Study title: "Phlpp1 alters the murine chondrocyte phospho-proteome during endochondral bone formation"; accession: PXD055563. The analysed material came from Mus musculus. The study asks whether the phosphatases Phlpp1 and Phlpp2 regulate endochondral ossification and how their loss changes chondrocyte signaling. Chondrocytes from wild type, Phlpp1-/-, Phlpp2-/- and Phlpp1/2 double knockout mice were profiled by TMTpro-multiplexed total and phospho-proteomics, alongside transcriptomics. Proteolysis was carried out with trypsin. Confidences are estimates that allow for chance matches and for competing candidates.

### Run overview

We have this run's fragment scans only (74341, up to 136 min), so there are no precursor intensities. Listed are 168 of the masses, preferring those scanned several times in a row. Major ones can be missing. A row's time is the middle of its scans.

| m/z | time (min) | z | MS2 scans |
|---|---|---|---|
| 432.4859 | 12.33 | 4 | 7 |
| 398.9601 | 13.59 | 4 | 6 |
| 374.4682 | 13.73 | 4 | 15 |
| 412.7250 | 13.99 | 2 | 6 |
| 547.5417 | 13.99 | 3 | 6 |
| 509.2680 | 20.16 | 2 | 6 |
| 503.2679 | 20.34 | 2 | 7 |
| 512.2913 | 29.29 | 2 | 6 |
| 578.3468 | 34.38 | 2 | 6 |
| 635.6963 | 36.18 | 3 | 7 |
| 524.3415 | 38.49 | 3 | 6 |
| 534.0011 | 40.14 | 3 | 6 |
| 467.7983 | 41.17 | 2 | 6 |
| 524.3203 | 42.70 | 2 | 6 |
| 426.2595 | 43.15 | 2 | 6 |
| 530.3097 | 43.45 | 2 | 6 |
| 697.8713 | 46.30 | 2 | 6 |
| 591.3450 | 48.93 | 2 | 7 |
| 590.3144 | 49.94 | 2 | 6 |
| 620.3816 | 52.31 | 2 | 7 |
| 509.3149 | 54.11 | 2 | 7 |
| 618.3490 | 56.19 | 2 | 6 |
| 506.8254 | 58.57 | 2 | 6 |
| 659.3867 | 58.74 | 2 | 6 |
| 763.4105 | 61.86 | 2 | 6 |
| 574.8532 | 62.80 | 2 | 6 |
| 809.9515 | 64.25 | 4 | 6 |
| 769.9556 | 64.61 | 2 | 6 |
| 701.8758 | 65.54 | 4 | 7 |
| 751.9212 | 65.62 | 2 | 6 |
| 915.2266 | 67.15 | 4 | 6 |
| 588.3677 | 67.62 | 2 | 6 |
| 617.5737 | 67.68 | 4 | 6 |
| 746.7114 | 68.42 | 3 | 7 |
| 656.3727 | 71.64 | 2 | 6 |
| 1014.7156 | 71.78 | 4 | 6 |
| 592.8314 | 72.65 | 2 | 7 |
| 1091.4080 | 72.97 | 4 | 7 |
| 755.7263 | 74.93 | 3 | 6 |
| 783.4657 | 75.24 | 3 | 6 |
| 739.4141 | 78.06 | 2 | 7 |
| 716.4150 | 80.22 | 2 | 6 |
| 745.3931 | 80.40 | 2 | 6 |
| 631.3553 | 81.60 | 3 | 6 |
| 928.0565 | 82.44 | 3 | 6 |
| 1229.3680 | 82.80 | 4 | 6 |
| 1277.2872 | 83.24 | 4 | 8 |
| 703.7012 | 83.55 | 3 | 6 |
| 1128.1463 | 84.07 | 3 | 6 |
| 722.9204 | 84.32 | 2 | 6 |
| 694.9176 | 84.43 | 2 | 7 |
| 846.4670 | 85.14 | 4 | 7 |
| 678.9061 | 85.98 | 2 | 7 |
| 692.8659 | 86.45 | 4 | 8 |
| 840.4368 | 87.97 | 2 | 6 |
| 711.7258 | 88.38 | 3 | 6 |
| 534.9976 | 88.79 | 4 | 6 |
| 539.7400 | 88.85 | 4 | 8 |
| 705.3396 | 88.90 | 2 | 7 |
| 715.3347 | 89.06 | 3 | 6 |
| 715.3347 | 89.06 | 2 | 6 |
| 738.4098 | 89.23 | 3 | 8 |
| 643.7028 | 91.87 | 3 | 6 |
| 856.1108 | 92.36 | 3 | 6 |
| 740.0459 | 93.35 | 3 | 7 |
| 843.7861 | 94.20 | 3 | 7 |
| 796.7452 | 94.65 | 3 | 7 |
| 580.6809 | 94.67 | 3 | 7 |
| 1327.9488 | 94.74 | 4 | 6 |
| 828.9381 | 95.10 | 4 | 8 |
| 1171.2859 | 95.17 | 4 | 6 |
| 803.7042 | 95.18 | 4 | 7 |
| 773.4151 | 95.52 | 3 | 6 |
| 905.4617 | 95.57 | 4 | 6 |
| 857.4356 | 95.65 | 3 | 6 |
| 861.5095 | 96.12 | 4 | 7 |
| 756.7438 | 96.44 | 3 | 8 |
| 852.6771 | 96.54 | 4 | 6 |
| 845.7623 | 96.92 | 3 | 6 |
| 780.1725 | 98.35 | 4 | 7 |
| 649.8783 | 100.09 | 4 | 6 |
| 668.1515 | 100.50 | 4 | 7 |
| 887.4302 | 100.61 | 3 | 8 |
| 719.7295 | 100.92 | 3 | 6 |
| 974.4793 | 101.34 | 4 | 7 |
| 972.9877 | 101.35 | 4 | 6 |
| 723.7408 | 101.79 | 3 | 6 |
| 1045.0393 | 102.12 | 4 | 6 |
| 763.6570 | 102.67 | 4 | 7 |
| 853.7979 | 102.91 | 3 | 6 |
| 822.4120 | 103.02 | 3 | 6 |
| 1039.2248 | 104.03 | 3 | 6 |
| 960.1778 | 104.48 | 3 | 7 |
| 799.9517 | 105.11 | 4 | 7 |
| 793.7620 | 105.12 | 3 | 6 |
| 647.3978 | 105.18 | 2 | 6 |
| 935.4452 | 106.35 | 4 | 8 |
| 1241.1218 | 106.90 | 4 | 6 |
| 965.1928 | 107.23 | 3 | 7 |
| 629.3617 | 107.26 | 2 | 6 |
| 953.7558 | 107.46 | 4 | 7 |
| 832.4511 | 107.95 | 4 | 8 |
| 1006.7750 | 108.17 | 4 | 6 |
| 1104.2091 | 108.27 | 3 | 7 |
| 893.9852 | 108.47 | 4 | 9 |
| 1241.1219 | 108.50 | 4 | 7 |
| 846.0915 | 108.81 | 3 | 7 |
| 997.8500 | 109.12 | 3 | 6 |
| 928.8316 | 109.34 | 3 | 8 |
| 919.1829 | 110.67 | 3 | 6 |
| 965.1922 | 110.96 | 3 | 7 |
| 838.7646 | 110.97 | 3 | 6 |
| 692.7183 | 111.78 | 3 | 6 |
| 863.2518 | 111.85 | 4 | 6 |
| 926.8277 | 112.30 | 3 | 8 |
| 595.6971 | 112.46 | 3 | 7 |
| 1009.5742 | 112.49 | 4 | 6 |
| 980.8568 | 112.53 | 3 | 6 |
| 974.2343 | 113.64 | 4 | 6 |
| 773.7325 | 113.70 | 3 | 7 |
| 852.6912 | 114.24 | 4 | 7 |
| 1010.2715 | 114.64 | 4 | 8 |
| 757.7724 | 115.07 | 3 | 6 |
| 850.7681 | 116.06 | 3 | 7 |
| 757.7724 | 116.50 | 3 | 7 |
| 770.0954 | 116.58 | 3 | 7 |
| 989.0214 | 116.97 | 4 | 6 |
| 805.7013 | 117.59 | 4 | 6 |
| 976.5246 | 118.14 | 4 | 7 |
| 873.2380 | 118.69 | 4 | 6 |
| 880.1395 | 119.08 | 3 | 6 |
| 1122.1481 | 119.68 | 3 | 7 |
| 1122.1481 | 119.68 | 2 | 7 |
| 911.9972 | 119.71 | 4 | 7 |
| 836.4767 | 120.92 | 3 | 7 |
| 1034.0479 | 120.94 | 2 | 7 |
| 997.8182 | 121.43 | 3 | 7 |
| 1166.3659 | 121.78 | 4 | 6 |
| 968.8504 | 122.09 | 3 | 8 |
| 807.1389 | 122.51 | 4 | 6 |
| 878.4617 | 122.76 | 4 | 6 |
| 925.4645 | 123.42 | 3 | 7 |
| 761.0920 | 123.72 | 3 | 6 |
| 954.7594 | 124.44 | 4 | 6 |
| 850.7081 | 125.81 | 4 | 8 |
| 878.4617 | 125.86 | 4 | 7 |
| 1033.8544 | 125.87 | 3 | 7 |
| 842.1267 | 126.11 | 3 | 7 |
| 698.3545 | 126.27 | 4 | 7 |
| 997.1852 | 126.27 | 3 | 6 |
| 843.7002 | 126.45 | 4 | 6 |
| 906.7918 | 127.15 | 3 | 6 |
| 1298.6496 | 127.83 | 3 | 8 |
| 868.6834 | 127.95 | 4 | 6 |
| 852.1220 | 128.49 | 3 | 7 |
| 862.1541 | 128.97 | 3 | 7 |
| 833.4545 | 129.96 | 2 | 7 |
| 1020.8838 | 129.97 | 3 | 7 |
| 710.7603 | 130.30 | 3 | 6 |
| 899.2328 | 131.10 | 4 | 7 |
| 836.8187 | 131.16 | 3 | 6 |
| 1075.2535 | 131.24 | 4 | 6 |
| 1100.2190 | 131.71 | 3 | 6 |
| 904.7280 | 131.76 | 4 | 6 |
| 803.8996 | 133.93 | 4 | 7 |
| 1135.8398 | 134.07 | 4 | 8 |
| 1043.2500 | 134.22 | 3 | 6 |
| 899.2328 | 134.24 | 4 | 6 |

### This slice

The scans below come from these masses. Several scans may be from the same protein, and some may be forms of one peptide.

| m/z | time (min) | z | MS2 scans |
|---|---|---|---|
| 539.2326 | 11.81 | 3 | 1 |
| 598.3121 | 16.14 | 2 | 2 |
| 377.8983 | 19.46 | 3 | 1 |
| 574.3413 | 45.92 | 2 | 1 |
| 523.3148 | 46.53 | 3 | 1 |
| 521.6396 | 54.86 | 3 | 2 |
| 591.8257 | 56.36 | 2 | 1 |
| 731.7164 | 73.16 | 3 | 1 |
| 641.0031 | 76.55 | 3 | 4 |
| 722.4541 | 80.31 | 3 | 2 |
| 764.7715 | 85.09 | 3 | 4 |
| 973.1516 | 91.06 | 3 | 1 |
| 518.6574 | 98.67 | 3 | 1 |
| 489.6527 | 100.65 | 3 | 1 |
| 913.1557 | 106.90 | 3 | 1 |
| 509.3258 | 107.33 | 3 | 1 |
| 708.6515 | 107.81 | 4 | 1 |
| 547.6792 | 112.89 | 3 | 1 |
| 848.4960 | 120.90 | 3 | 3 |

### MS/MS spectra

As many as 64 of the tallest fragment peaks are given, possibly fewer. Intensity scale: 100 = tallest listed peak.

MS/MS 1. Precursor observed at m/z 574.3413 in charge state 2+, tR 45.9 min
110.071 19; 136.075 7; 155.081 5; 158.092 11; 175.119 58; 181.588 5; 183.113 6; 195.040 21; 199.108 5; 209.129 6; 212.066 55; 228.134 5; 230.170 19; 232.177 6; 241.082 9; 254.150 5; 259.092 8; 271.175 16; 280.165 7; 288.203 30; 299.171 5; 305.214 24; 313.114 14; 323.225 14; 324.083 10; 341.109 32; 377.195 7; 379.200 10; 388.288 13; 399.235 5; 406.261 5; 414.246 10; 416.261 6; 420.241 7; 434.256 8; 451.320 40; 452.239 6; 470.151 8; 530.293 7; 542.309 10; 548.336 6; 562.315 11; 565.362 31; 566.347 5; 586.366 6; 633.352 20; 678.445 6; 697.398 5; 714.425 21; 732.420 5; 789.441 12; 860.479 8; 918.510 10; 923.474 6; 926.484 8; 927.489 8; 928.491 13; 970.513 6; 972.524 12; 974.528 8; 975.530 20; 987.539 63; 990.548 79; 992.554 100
Peak identities:
y1 +R: 175.119
y2 +I: 288.203
y4 +GA: 416.261
y6 +AV: 586.366
y7 +Q: 714.425
b1 +[+304.2071]-E: 434.256
b2 +Q: 562.315
b3 +A: 633.352
b4 +V: 732.420
b5 +G: 789.441
b6 +A: 860.479
y1-NH3: 158.092
y2-NH3: 271.175
y4-NH3: 399.235
y7-NH3: 697.398
a1: 406.261
internal AVG: 228.134
internal QAV: 299.171
whole tag: 305.214
Hits:
1) [+304.2071]-EQAVGAIR: firm, 99%
Protein: UPF0488 protein C8orf33 homolog (Q3U6N9)

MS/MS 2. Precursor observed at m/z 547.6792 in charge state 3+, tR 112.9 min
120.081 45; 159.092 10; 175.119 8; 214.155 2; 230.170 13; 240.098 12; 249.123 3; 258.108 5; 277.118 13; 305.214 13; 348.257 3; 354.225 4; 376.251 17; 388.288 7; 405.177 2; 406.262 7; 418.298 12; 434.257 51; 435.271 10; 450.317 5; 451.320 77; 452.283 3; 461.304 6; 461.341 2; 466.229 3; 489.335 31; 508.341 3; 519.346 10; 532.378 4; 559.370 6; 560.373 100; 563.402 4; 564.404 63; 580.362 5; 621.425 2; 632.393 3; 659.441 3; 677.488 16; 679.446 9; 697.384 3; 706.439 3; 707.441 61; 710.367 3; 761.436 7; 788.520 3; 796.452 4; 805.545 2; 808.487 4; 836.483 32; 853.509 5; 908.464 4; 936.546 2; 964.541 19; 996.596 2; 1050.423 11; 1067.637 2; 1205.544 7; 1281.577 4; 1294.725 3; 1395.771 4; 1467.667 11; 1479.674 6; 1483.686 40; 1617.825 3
Peak identities:
y1 +K[+304.2071]: 451.320
y2 +L: 564.404
y3 +L: 677.488
y4 +Q: 805.545
b1 +[+304.2071]-A: 376.251
b2 +L: 489.335
b3 +A: 560.373
b4 +F: 707.441
b5 +E: 836.483
b6 +Q: 964.541
y4-NH3: 788.520
a1: 348.257
a2: 461.341
a3: 532.378
a4: 679.446
a5: 808.487
a6: 936.546
internal EQ-H2O: 240.098
internal FE-CO: 249.123
internal EQ: 258.108
internal FE: 277.118
internal FEQ: 405.177
Imm-F: 120.081
whole tag: 305.214
Hits:
1) [+304.2071]-ALAFEQLLK[+304.2071]: good, 85%
2) [+304.2071]-ALAFEQIIK[+304.2071]: speculative, 15%
Leucine and isoleucine cannot be told apart here.
Protein: Thyroid hormone receptor interactor 11 (Trip11, B2RY51)

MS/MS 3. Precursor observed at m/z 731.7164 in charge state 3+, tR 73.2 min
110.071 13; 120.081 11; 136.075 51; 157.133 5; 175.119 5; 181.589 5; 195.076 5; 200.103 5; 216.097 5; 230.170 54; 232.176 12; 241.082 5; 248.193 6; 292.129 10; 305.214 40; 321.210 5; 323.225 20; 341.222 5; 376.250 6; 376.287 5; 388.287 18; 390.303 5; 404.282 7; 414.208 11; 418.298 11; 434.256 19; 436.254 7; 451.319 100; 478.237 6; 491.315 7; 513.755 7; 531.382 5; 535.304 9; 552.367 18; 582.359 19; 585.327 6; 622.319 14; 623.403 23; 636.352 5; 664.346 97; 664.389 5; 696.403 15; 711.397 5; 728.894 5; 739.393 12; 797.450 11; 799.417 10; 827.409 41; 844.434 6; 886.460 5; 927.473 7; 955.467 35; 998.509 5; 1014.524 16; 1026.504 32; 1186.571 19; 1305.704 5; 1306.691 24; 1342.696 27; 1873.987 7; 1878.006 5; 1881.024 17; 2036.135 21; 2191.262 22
Peak identities:
y1 +K[+304.2071]: 451.319
y2 +M: 582.359
y3 +N: 696.403
y4 +T: 797.450
b1 +[+304.2071]-E: 434.256
b2 +T: 535.304
b3 +E: 664.346
b4 +Y: 827.409
b5 +Q: 955.467
b6 +A: 1026.504
a3: 636.352
a4: 799.417
a5: 927.473
a6: 998.509
internal QA: 200.103
internal TN: 216.097
internal YQ: 292.129
Imm-Y: 136.075
whole tag: 305.214
Hits:
1) [+304.2071]-ETEYQALQETNMK[+304.2071]: firm, 99%
Protein: Thyroid hormone receptor interactor 11 (Trip11, B2RY51)

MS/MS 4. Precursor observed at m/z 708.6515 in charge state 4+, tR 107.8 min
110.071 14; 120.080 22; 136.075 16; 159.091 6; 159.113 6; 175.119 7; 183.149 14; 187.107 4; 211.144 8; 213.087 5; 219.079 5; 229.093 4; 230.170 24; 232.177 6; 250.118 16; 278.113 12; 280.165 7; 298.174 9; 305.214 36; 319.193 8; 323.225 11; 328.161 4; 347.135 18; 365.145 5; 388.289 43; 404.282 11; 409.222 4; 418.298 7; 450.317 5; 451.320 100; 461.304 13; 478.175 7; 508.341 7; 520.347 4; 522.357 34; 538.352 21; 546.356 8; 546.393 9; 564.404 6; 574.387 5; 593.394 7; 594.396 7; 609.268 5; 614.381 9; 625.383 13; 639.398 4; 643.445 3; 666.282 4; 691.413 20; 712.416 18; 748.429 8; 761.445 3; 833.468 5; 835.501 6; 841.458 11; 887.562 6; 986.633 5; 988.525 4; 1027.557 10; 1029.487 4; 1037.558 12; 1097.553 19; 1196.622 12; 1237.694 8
Peak identities:
y1 +K[+304.2071]: 451.320
y2 +S: 538.352
y3 +S: 625.383
y4 +S: 712.416
y5 +E: 841.458
y7 +SV: 1027.557
y9 +PI: 1237.694
y10(2+) +K[+304.2071]: 835.501
b2 +NY: 278.113
b3 +S: 365.145
b5 +MI: 609.268
b3-H2O: 347.135
b4-H2O: 478.175
a2: 250.118
internal PIS-H2O: 280.165
internal PIS: 298.174
internal VNN: 328.161
internal LK[+304.2071]P: 643.445
Imm-Y: 136.075
whole tag: 305.214
Hits:
1) NYSMIVNNLLK[+304.2071]PISVESSSK[+304.2071]: firm, 99%
Protein: Calcyclin-binding protein (Cacybp, Q9CXW3)

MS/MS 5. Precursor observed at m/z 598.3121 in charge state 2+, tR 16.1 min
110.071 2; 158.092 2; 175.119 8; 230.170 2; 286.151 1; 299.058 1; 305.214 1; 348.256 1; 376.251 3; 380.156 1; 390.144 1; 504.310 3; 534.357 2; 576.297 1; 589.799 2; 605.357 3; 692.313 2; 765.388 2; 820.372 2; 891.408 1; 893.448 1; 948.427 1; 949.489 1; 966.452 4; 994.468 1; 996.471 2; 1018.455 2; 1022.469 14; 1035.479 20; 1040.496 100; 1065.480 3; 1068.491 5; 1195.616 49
Peak identities:
y1 +R: 175.119
y5: 692.313
y6 +Q: 820.372
b1 +[+304.2071]-A: 376.251
b2 +Q: 504.310
b3 +T: 605.357
b4 +C[+57.0215]: 765.388
b5 +Q: 893.448
y1-NH3: 158.092
y2-NH3: 286.151
a1: 348.256
precursor-NH3(2+): 589.799
precursor: 1195.616
whole tag: 305.214
Hits:
1) [+304.2071]-AQTC[+57.0215]QQR: good, 90%
Protein: Oxysterol-binding protein-related protein 1 (Osbpl1a, Q91XL9)

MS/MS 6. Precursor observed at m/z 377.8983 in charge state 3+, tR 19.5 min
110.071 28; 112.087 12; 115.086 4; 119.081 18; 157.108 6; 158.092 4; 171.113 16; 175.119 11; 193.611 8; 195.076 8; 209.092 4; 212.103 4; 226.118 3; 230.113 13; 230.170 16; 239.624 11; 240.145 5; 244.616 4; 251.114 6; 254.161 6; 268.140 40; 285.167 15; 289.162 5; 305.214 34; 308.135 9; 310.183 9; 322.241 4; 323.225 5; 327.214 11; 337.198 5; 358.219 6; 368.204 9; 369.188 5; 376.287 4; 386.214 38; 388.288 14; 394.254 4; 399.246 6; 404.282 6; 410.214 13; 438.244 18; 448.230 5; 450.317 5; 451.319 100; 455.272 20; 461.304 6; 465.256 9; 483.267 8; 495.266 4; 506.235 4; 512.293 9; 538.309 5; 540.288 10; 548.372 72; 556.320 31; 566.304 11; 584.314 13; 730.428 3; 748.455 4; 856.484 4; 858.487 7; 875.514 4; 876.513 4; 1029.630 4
Peak identities:
y1 +K[+304.2071]: 451.319
y2 +P: 548.372
b2 +TQ: 230.113
b3 +R: 386.214
b3(2+): 193.611
b4 +P: 483.267
b5 +T: 584.314
b2-H2O: 212.103
b3-H2O: 368.204
b3-NH3: 369.188
b4-H2O: 465.256
b5-H2O: 566.304
a3: 358.219
a4: 455.272
a5: 556.320
Imm-R-NH3: 112.087
whole tag: 305.214
Hits:
1) TQRPTPK[+304.2071]: good, 95%
Protein: UPF0488 protein C8orf33 homolog (Q3U6N9)

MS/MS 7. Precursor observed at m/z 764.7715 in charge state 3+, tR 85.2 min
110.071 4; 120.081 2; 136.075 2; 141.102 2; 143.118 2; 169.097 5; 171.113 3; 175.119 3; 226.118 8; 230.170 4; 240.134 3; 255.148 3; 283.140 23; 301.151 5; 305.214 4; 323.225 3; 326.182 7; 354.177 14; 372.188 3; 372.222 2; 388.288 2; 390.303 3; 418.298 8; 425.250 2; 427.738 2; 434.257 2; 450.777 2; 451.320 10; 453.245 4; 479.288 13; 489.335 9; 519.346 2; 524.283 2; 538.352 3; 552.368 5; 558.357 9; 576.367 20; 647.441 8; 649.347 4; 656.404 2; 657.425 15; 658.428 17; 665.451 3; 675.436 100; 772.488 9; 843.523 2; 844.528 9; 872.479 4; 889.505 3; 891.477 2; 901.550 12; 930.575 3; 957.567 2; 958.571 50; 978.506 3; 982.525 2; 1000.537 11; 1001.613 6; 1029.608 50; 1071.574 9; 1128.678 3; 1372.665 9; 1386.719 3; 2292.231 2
Peak identities:
y1 +K[+304.2071]: 451.320
y2 +T: 552.368
y3 +L: 665.451
b1 +[+304.2071]-L: 418.298
b2 +T: 519.346
b3 +H: 656.404
b4(2+) +S: 372.222
b5 +E: 872.479
b6 +Q: 1000.537
b7 +A: 1071.574
b10 +LSD: 1386.719
y3-H2O: 647.441
b5-H2O(2+): 427.738
b6-H2O: 982.525
a1: 390.303
Imm-H: 110.071
whole tag: 305.214
Hits:
1) [+304.2071]-LTHSEQALSDLQLTK[+304.2071]: good, 90%
Protein: Thyroid hormone receptor interactor 11 (Trip11, B2RY51)

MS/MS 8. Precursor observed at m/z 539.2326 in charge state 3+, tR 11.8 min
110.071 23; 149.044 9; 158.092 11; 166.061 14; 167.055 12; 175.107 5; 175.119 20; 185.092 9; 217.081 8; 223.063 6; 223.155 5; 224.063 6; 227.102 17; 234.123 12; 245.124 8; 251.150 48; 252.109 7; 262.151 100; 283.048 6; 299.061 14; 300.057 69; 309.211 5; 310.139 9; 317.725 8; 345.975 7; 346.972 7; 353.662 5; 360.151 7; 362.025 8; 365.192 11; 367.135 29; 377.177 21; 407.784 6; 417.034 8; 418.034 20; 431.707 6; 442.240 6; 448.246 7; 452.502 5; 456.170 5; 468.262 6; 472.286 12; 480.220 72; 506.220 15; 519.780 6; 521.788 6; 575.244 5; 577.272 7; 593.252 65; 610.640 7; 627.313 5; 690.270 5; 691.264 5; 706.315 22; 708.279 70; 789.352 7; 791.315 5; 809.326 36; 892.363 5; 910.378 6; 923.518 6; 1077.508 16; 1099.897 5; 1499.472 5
Peak identities:
y1 +R: 175.119
y2 +S: 262.151
y3 +D: 377.177
y4 +E: 506.220
y5 +S: 593.252
y6 +D: 708.279
y7 +T: 809.326
y8 +T: 910.378
b2 +IH: 251.150
b3 +N: 365.192
b4 +D: 480.220
b5 +P: 577.272
b6 +E: 706.315
b6(2+): 353.662
y1-NH3: 158.092
y2-NH3: 245.124
y3-NH3: 360.151
y5-H2O: 575.244
y6-H2O: 690.270
y7-H2O: 791.315
y8-H2O: 892.363
b7-H2O: 789.352
a2: 223.155
internal TD: 217.081
internal PE: 227.102
internal HN: 252.109
internal HND: 367.135
internal NDPE: 456.170
Imm-H: 110.071
Hits:
1) IHNDPETTDSEDSR: firm, 99%
Protein: Lipopolysaccharide-responsive and beige-like anchor protein (Lrba, Q9ESE1)

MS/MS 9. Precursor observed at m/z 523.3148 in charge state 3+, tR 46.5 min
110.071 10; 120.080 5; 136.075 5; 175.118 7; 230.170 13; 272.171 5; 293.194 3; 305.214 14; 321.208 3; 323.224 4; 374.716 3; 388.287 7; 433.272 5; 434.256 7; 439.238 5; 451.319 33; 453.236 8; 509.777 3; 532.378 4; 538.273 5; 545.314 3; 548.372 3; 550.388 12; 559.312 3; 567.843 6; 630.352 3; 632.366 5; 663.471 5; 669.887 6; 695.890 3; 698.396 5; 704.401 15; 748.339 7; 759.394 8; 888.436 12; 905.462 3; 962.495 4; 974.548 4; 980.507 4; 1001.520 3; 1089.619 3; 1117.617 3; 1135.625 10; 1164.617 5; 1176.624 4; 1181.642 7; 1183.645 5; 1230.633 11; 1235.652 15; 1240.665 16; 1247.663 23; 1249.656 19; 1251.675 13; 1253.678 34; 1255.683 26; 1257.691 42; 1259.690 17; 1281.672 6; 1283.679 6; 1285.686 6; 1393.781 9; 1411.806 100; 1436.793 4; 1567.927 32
Peak identities:
y1 +K[+304.2071]: 451.319
y2 +V: 550.388
y3 +I: 663.471
y7(2+): 567.843
b1 +[+304.2071]-E: 434.256
b5: 905.462
b5(2+): 453.236
b6(2+) +I: 509.777
b7 +V: 1117.617
b7(2+): 559.312
y2-H2O: 532.378
b3-NH3: 630.352
b4-NH3: 759.394
b5-NH3: 888.436
b6-NH3: 1001.520
a7: 1089.619
precursor: 1567.927
whole tag: 305.214
Hits:
1) [+304.2071]-EGREEIVK[+304.2071]: firm, 99%
Protein: Acetoacetyl-CoA synthetase (Aacs, Q9D2R0)

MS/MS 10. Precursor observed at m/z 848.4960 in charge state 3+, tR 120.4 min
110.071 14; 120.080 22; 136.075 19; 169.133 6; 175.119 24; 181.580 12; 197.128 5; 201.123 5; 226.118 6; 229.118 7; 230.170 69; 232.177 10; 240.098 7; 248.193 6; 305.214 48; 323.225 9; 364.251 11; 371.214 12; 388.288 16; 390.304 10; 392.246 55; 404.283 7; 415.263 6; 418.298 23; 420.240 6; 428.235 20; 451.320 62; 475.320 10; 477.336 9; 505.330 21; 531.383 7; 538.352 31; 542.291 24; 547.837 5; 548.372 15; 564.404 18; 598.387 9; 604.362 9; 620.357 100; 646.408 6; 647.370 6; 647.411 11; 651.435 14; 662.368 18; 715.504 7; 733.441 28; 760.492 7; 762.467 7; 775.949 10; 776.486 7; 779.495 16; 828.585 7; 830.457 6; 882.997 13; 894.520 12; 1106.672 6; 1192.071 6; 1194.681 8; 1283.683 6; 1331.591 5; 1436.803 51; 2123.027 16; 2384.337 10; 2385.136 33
Peak identities:
y1 +K[+304.2071]: 451.320
y2 +S: 538.352
y3 +L: 651.435
y4 +Q: 779.495
y5 +D: 894.520
y7 +LV: 1106.672
b1 +[+304.2071]-L: 418.298
b3 +ED: 662.368
b4(2+) +K[+304.2071]: 547.837
b8(2+): 775.949
b10(2+) +VD: 882.997
y4-NH3: 762.467
a1: 390.304
whole tag: 305.214
Hits:
1) [+304.2071]-LEDK[+304.2071]VEDLVDQLSK[+304.2071]: firm, 99%
Protein: Thyroid hormone receptor interactor 11 (Trip11, B2RY51)

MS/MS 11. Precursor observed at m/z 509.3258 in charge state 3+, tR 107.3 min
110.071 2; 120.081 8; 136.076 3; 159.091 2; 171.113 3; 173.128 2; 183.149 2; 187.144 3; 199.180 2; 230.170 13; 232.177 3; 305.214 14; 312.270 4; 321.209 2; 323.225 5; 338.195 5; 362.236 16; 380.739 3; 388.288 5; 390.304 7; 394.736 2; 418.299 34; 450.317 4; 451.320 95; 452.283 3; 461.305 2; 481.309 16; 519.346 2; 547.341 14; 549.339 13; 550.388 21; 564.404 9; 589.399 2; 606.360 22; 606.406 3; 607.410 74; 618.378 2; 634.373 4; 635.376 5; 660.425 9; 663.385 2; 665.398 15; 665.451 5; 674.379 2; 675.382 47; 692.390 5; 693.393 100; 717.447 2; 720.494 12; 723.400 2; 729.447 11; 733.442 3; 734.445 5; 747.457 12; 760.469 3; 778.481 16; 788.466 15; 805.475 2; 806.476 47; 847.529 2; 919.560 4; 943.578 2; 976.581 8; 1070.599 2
Peak identities:
y1 +K[+304.2071]: 451.320
y2 +V: 550.388
y3 +G: 607.410
y4 +L: 720.494
b1 +[+304.2071]-L: 418.299
b2 +M: 549.339
b3 +G: 606.360
b4 +S: 693.393
b5 +I: 806.476
b6 +L: 919.560
b7 +G: 976.581
y3-H2O: 589.399
b4-H2O: 675.382
b5-H2O: 788.466
a1: 390.304
a4: 665.398
a5: 778.481
internal LG: 171.113
whole tag: 305.214
Hits:
1) [+304.2071]-LMGSILGVK[+304.2071]: firm, 99%
Protein: Thyroid hormone receptor interactor 11 (Trip11, B2RY51)

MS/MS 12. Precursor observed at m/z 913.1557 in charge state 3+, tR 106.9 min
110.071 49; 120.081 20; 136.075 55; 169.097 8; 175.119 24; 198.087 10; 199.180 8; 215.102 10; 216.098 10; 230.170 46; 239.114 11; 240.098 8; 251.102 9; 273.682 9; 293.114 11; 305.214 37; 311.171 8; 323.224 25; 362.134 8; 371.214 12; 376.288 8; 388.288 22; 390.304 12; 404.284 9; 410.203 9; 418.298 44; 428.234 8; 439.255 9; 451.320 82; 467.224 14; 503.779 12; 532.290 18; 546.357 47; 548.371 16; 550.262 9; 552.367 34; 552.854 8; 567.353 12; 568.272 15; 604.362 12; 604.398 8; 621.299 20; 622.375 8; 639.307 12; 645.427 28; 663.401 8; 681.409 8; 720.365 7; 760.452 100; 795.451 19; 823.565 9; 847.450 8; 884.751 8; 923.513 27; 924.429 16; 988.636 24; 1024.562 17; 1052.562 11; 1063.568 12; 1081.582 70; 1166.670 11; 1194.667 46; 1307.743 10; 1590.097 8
Peak identities:
y1 +K[+304.2071]: 451.320
y2 +T: 552.367
y3 +E: 681.409
y4 +N: 795.451
y6 +EQ: 1052.562
b1 +[+304.2071]-L: 418.298
b2 +Q: 546.357
b3 +V: 645.427
b4 +D: 760.452
b5 +Y: 923.513
b6 +T: 1024.562
b7 +G: 1081.582
b8 +L: 1194.667
b9 +I: 1307.743
y3-H2O: 663.401
b7-H2O: 1063.568
a1: 390.304
a8: 1166.670
internal QS-H2O: 198.087
internal VD: 215.102
internal QS: 216.098
internal SY: 251.102
internal YE: 293.114
Imm-Y: 136.075
whole tag: 305.214
Hits:
1) [+304.2071]-LQVDYTGLIQSYEQNETK[+304.2071]: firm, 99%
Protein: Thyroid hormone receptor interactor 11 (Trip11, B2RY51)

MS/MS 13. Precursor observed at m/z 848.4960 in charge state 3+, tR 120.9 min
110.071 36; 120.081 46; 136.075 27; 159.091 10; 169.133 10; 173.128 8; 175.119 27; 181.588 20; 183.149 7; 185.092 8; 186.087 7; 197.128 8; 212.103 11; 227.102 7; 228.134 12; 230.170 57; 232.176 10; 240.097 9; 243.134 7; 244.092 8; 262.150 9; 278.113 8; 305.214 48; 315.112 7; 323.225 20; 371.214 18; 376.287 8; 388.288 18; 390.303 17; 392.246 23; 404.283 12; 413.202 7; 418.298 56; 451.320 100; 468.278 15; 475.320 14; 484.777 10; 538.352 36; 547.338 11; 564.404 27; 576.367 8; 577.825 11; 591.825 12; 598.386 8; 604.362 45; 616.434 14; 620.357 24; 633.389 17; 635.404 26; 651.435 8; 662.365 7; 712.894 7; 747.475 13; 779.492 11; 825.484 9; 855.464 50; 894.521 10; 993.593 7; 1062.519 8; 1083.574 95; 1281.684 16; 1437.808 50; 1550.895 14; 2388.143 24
The same precursor as scan 10 and at about the same time. Shared peaks include that scan's b1, b3, y1, y2, y3, y4 and y5.
Peak identities:
y1 +K[+304.2071]: 451.320
y2 +S: 538.352
y3 +L: 651.435
y4 +Q: 779.492
y5 +D: 894.521
y6 +V: 993.593
b1 +[+304.2071]-L: 418.298
b2 +E: 547.338
b3 +D: 662.365
b7: 1437.808
b8 +L: 1550.895
b9(2+) +V: 825.484
a1: 390.303
whole tag: 305.214
Hits:
1) [+304.2071]-LEDK[+304.2071]VEDLVDQLSK[+304.2071]: firm, 99%
Protein: Thyroid hormone receptor interactor 11 (Trip11, B2RY51)

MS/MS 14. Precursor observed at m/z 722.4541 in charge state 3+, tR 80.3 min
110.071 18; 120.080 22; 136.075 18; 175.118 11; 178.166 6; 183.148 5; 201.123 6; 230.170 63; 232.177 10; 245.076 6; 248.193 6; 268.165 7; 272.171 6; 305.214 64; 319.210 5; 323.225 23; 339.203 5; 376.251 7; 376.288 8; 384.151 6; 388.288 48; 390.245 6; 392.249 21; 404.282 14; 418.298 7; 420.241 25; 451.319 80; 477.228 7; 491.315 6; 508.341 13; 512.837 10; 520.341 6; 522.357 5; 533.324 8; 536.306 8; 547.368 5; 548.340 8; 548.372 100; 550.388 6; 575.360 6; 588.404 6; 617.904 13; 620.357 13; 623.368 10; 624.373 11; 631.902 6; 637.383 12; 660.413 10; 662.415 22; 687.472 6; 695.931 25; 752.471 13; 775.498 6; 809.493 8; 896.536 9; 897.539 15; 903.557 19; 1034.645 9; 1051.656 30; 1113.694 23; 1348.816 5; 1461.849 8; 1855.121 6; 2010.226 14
Peak identities:
y1 +K[+304.2071]: 451.319
y2 +P: 548.372
y3 +N: 662.415
y4 +L: 775.498
y6 +GA: 903.557
y8 +PI: 1113.694
b1 +[+304.2071]-D: 420.241
b2 +L: 533.324
b3 +S: 620.357
b5(2+) +K[+304.2071]P: 575.360
b6(2+) +I: 631.902
b7(2+) +G: 660.413
b8(2+) +A: 695.931
b9(2+) +L: 752.471
b10(2+) +N: 809.493
b4-H2O: 1034.645
a1: 392.249
internal PIG: 268.165
internal PIGA: 339.203
whole tag: 305.214
Hits:
1) [+304.2071]-DLSK[+304.2071]PIGALNPK[+304.2071]: firm, 99%
Protein: Lipopolysaccharide-responsive and beige-like anchor protein (Lrba, Q9ESE1) (or a close relative)

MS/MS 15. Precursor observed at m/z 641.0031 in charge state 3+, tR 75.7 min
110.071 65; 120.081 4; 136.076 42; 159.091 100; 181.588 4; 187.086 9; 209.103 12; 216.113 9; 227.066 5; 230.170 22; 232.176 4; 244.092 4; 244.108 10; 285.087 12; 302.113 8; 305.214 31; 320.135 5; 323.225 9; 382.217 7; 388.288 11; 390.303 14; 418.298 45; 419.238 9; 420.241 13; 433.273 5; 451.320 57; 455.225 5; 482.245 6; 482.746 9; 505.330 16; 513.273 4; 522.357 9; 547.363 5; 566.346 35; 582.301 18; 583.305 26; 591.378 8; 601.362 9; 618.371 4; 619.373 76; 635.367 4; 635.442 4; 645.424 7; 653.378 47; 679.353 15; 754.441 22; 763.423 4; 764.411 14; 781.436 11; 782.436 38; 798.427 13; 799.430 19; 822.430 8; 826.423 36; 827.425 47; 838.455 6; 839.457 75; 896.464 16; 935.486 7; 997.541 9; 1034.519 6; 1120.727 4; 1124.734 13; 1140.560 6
Peak identities:
y1 +K[+304.2071]: 451.320
y2 +D: 566.346
y3 +S: 653.378
y4 +Q: 781.436
y5 +D: 896.464
b1 +[+304.2071]-I: 418.298
b2 +S: 505.330
b3 +N: 619.373
b4 +Y: 782.436
b5 +G: 839.457
b7 +WD: 1140.560
y3-H2O: 635.367
y4-H2O: 763.423
y4-H2O(2+): 382.217
b3-H2O: 601.362
b5-NH3: 822.430
a1: 390.303
a3: 591.378
a4: 754.441
internal GW-CO: 216.113
internal DQ: 244.092
internal GW: 244.108
internal WD: 302.113
Imm-Y: 136.076
Imm-W: 159.091
whole tag: 305.214
Hits:
1) [+304.2071]-ISNYGWDQSDK[+304.2071]: firm, 99%
Protein: Calcyclin-binding protein (Cacybp, Q9CXW3)

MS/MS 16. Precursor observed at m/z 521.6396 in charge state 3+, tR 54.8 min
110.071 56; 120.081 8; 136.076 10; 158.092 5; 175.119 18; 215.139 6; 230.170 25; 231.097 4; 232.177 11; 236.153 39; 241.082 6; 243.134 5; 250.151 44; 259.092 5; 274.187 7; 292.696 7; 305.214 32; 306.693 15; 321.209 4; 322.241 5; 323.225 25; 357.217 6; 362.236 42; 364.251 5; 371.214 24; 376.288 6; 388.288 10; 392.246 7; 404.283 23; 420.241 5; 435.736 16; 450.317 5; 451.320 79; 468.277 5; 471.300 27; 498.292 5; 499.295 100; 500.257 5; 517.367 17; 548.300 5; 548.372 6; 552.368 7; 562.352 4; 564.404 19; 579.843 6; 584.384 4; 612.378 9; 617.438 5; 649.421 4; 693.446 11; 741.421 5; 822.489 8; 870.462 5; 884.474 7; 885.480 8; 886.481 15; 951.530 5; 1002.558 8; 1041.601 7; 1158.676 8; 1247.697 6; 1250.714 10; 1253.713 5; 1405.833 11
Peak identities:
y1 +K[+304.2071]: 451.320
y2 +I: 564.404
y3 +E: 693.446
y4 +E: 822.489
y5 +E: 951.530
b1 +[+304.2071]-G: 362.236
b2 +H: 499.295
b2(2+): 250.151
b3 +L: 612.378
b3(2+): 306.693
b4 +E: 741.421
b4(2+): 371.214
b5 +E: 870.462
b5(2+): 435.736
b6(2+) +E: 500.257
a2: 471.300
a3: 584.384
internal LE-CO: 215.139
internal EE-CO: 231.097
internal EE-H2O: 241.082
internal LE: 243.134
internal EE: 259.092
Imm-H: 110.071
whole tag: 305.214
Hits:
1) [+304.2071]-GHLEEEIK[+304.2071]: firm, 99%
Protein: Thyroid hormone receptor interactor 11 (Trip11, B2RY51)

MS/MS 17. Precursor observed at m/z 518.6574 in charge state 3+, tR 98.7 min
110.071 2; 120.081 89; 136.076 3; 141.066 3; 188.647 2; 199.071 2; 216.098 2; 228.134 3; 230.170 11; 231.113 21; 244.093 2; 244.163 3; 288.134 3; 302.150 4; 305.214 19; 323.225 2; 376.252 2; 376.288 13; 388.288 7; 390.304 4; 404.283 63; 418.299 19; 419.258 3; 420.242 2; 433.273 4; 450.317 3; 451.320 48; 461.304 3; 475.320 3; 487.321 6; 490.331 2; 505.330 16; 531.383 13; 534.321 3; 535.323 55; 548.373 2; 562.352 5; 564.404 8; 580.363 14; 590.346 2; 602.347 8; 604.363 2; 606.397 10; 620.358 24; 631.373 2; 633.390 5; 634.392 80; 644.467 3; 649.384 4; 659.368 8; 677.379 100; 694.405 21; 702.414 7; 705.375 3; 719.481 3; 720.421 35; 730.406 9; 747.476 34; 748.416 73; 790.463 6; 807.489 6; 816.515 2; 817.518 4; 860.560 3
Peak identities:
y1 +K[+304.2071]: 451.320
y2 +E: 580.363
y3 +N: 694.405
y4 +L: 807.489
b1 +[+304.2071]-V: 404.283
b2 +M: 535.323
b3 +V: 634.392
b4 +I: 747.476
b5 +L: 860.560
y2-H2O: 562.352
y3-NH3: 677.379
y4-NH3: 790.463
a1: 376.288
a3: 606.397
a4: 719.481
internal NE-CO: 216.098
internal LN: 228.134
internal NE: 244.093
whole tag: 305.214
Hits:
1) [+304.2071]-VMVILNEK[+304.2071]: firm, 99%
Protein: Thyroid hormone receptor interactor 11 (Trip11, B2RY51)

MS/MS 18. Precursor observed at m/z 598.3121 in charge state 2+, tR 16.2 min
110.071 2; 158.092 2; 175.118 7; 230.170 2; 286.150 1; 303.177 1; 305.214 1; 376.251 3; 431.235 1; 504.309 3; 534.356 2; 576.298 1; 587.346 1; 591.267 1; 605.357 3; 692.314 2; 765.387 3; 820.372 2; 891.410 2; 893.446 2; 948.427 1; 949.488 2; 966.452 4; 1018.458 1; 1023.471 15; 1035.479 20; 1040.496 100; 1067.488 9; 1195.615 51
Same precursor as scan 5 and at about the same time. The peaks in common include that scan's b1, b2, b3, b4, b5, y1, y5 and y6.
Peak identities:
y1 +R: 175.118
y2 +Q: 303.177
y3 +Q: 431.235
y4 +C[+57.0215]: 591.267
y5 +T: 692.314
y6 +Q: 820.372
b1 +[+304.2071]-A: 376.251
b2 +Q: 504.309
b3 +T: 605.357
b4 +C[+57.0215]: 765.387
b5 +Q: 893.446
y1-NH3: 158.092
y2-NH3: 286.150
b3-H2O: 587.346
precursor: 1195.615
whole tag: 305.214
Hits:
1) [+304.2071]-AQTC[+57.0215]QQR: good, 90%
Protein: Oxysterol-binding protein-related protein 1 (Osbpl1a, Q91XL9)

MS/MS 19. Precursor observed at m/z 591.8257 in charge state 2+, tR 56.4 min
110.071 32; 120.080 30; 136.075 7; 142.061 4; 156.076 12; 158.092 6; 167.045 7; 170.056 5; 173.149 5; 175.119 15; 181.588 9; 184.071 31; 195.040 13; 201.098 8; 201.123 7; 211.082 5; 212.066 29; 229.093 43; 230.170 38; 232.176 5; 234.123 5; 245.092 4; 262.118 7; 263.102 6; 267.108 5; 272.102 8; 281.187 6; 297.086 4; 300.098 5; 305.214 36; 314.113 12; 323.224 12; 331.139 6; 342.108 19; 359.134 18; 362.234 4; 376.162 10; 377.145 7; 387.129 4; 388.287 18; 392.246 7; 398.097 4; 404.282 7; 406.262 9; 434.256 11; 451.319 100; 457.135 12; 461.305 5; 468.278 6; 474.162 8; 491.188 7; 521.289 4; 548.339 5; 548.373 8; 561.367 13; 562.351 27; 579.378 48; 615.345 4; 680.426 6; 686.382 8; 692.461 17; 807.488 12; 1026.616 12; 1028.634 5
Peak identities:
y1 +K[+304.2071]: 451.319
y2 +Q: 579.378
y3 +I: 692.461
y4 +D: 807.488
b2 +NN: 229.093
b3 +F: 376.162
b4 +D: 491.188
y2-H2O: 561.367
y2-NH3: 562.351
b2-H2O: 211.082
b2-NH3: 212.066
b3-NH3: 359.134
b4-NH3: 474.162
a2: 201.098
internal NF-CO: 234.123
internal NF: 262.118
internal FD: 263.102
internal NFD: 377.145
Imm-F: 120.080
whole tag: 305.214
Hits:
1) NNFDIQK[+304.2071]: firm, 98%
Protein: Thyroid hormone receptor interactor 11 (Trip11, B2RY51)

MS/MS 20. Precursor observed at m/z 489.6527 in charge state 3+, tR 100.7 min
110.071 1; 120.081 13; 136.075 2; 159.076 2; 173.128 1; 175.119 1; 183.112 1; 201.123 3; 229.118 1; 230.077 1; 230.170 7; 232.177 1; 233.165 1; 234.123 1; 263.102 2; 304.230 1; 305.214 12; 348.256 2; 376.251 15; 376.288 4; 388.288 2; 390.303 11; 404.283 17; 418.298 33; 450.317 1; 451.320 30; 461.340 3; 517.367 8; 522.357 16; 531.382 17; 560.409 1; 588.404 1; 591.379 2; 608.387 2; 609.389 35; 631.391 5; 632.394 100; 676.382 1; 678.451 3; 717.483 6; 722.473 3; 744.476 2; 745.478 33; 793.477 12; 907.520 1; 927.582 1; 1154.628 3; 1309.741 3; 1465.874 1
Peak identities:
y1 +K[+304.2071]: 451.320
y2 +A: 522.357
y3 +S: 609.389
y4 +I: 722.473
b1 +[+304.2071]-V: 404.283
b2 +I: 517.367
b3 +D: 632.394
b4 +I: 745.478
y3-H2O: 591.379
b6-H2O: 927.582
a1: 376.288
a4: 717.483
internal SA: 159.076
internal IS-CO: 173.128
internal IS-H2O: 183.112
internal IS: 201.123
internal ID: 229.118
whole tag: 305.214
Hits:
1) [+304.2071]-VIDIISAK[+304.2071]: firm, 99%
Protein: Thyroid hormone receptor interactor 11 (Trip11, B2RY51)

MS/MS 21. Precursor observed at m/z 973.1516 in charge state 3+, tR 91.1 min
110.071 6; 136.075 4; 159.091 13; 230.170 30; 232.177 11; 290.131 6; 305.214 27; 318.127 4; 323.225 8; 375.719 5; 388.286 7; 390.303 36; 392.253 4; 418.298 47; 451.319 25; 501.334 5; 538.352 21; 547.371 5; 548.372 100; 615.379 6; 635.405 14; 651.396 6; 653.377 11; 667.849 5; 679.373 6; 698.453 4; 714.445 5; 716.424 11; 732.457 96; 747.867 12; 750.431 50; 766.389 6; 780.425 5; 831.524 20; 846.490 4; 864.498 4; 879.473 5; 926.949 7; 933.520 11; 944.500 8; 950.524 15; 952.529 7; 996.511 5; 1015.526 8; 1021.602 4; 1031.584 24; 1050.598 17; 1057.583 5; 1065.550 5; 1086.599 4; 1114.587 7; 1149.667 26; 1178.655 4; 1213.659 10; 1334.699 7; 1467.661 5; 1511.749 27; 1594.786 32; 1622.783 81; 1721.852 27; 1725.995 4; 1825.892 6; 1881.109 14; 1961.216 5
Peak identities:
y1 +K[+304.2071]: 451.319
y2 +S: 538.352
y3 +D: 653.377
y4 +P: 750.431
y4(2+): 375.719
y5 +E: 879.473
y6 +W: 1065.550
b1 +[+304.2071]-L: 418.298
b8: 1334.699
b8(2+): 667.849
b9(2+) +C[+57.0215]: 747.867
b10 +Q: 1622.783
b11 +V: 1721.852
b12(2+) +M: 926.949
b5-NH3: 944.500
b6-NH3: 1057.583
a1: 390.303
a10: 1594.786
Imm-W: 159.091
whole tag: 305.214
Hits:
1) [+304.2071]-LEREEIMEC[+57.0215]QVMWEPDSK[+304.2071]: firm, 99%
Protein: Acetoacetyl-CoA synthetase (Aacs, Q9D2R0)

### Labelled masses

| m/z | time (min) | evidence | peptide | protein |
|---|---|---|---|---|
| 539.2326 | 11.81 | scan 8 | IHNDPETTDSEDSR | Lrba |
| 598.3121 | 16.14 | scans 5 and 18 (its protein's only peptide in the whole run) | [+304.2071]-AQTC[+57.0215]QQR | Osbpl1a (rests on one peptide) |
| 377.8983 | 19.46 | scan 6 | TQRPTPK[+304.2071] | UPF0488 protein C8orf33 homolog (Q3U6N9) |
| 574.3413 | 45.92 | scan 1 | [+304.2071]-EQAVGAIR | UPF0488 protein C8orf33 homolog (Q3U6N9) |
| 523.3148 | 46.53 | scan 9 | [+304.2071]-EGREEIVK[+304.2071] | Aacs |
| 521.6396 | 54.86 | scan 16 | [+304.2071]-GHLEEEIK[+304.2071] | Trip11 |
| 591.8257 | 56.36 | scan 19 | NNFDIQK[+304.2071] | Trip11 |
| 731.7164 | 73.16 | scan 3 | [+304.2071]-ETEYQALQETNMK[+304.2071] | Trip11 |
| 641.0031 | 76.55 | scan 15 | [+304.2071]-ISNYGWDQSDK[+304.2071] | Cacybp |
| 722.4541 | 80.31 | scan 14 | [+304.2071]-DLSK[+304.2071]PIGALNPK[+304.2071] | Lrba (or a close relative) |
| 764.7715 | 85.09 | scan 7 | [+304.2071]-LTHSEQALSDLQLTK[+304.2071] | Trip11 |
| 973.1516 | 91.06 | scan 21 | [+304.2071]-LEREEIMEC[+57.0215]QVMWEPDSK[+304.2071] | Aacs |
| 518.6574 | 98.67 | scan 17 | [+304.2071]-VMVILNEK[+304.2071] | Trip11 |
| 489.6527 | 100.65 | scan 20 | [+304.2071]-VIDIISAK[+304.2071] | Trip11 |
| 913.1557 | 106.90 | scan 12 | [+304.2071]-LQVDYTGLIQSYEQNETK[+304.2071] | Trip11 |
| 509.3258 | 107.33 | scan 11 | [+304.2071]-LMGSILGVK[+304.2071] | Trip11 |
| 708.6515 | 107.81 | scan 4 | NYSMIVNNLLK[+304.2071]PISVESSSK[+304.2071] | Cacybp |
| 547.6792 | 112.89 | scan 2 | [+304.2071]-ALAFEQLLK[+304.2071] | Trip11 |
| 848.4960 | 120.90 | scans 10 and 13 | [+304.2071]-LEDK[+304.2071]VEDLVDQLSK[+304.2071] | Trip11 |

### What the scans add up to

- Scans 1 and 6: 2 peptides of UPF0488 protein C8orf33 homolog (Q3U6N9). These scans cover residues 120-126 and 129-136 of its 222 residues.
- Scans 2, 3, 7, 10, 11, 12, 13, 16, 17, 19 and 20: 10 peptides of Thyroid hormone receptor interactor 11 (Trip11, B2RY51). These scans cover residues 564-578, 581-594, 598-604, 903-910, 1098-1105, 1119-1126, 1260-1277, 1473-1485, 1504-1512 and 1802-1810 of its 1976 residues.
- Scans 4 and 15: 2 peptides of Calcyclin-binding protein (Cacybp, Q9CXW3). These scans cover residues 76-86 and 125-144 of its 229 residues.
- Scans 8 and 14: 2 peptides of Lipopolysaccharide-responsive and beige-like anchor protein (Lrba, Q9ESE1). These scans cover residues 1160-1173 and 2261-2272 of its 2856 residues. 1 of the peptides could also come from a close relative.
- Scans 9 and 21: 2 peptides of Acetoacetyl-CoA synthetase (Aacs, Q9D2R0). These scans cover residues 7-24 and 121-128 of its 672 residues.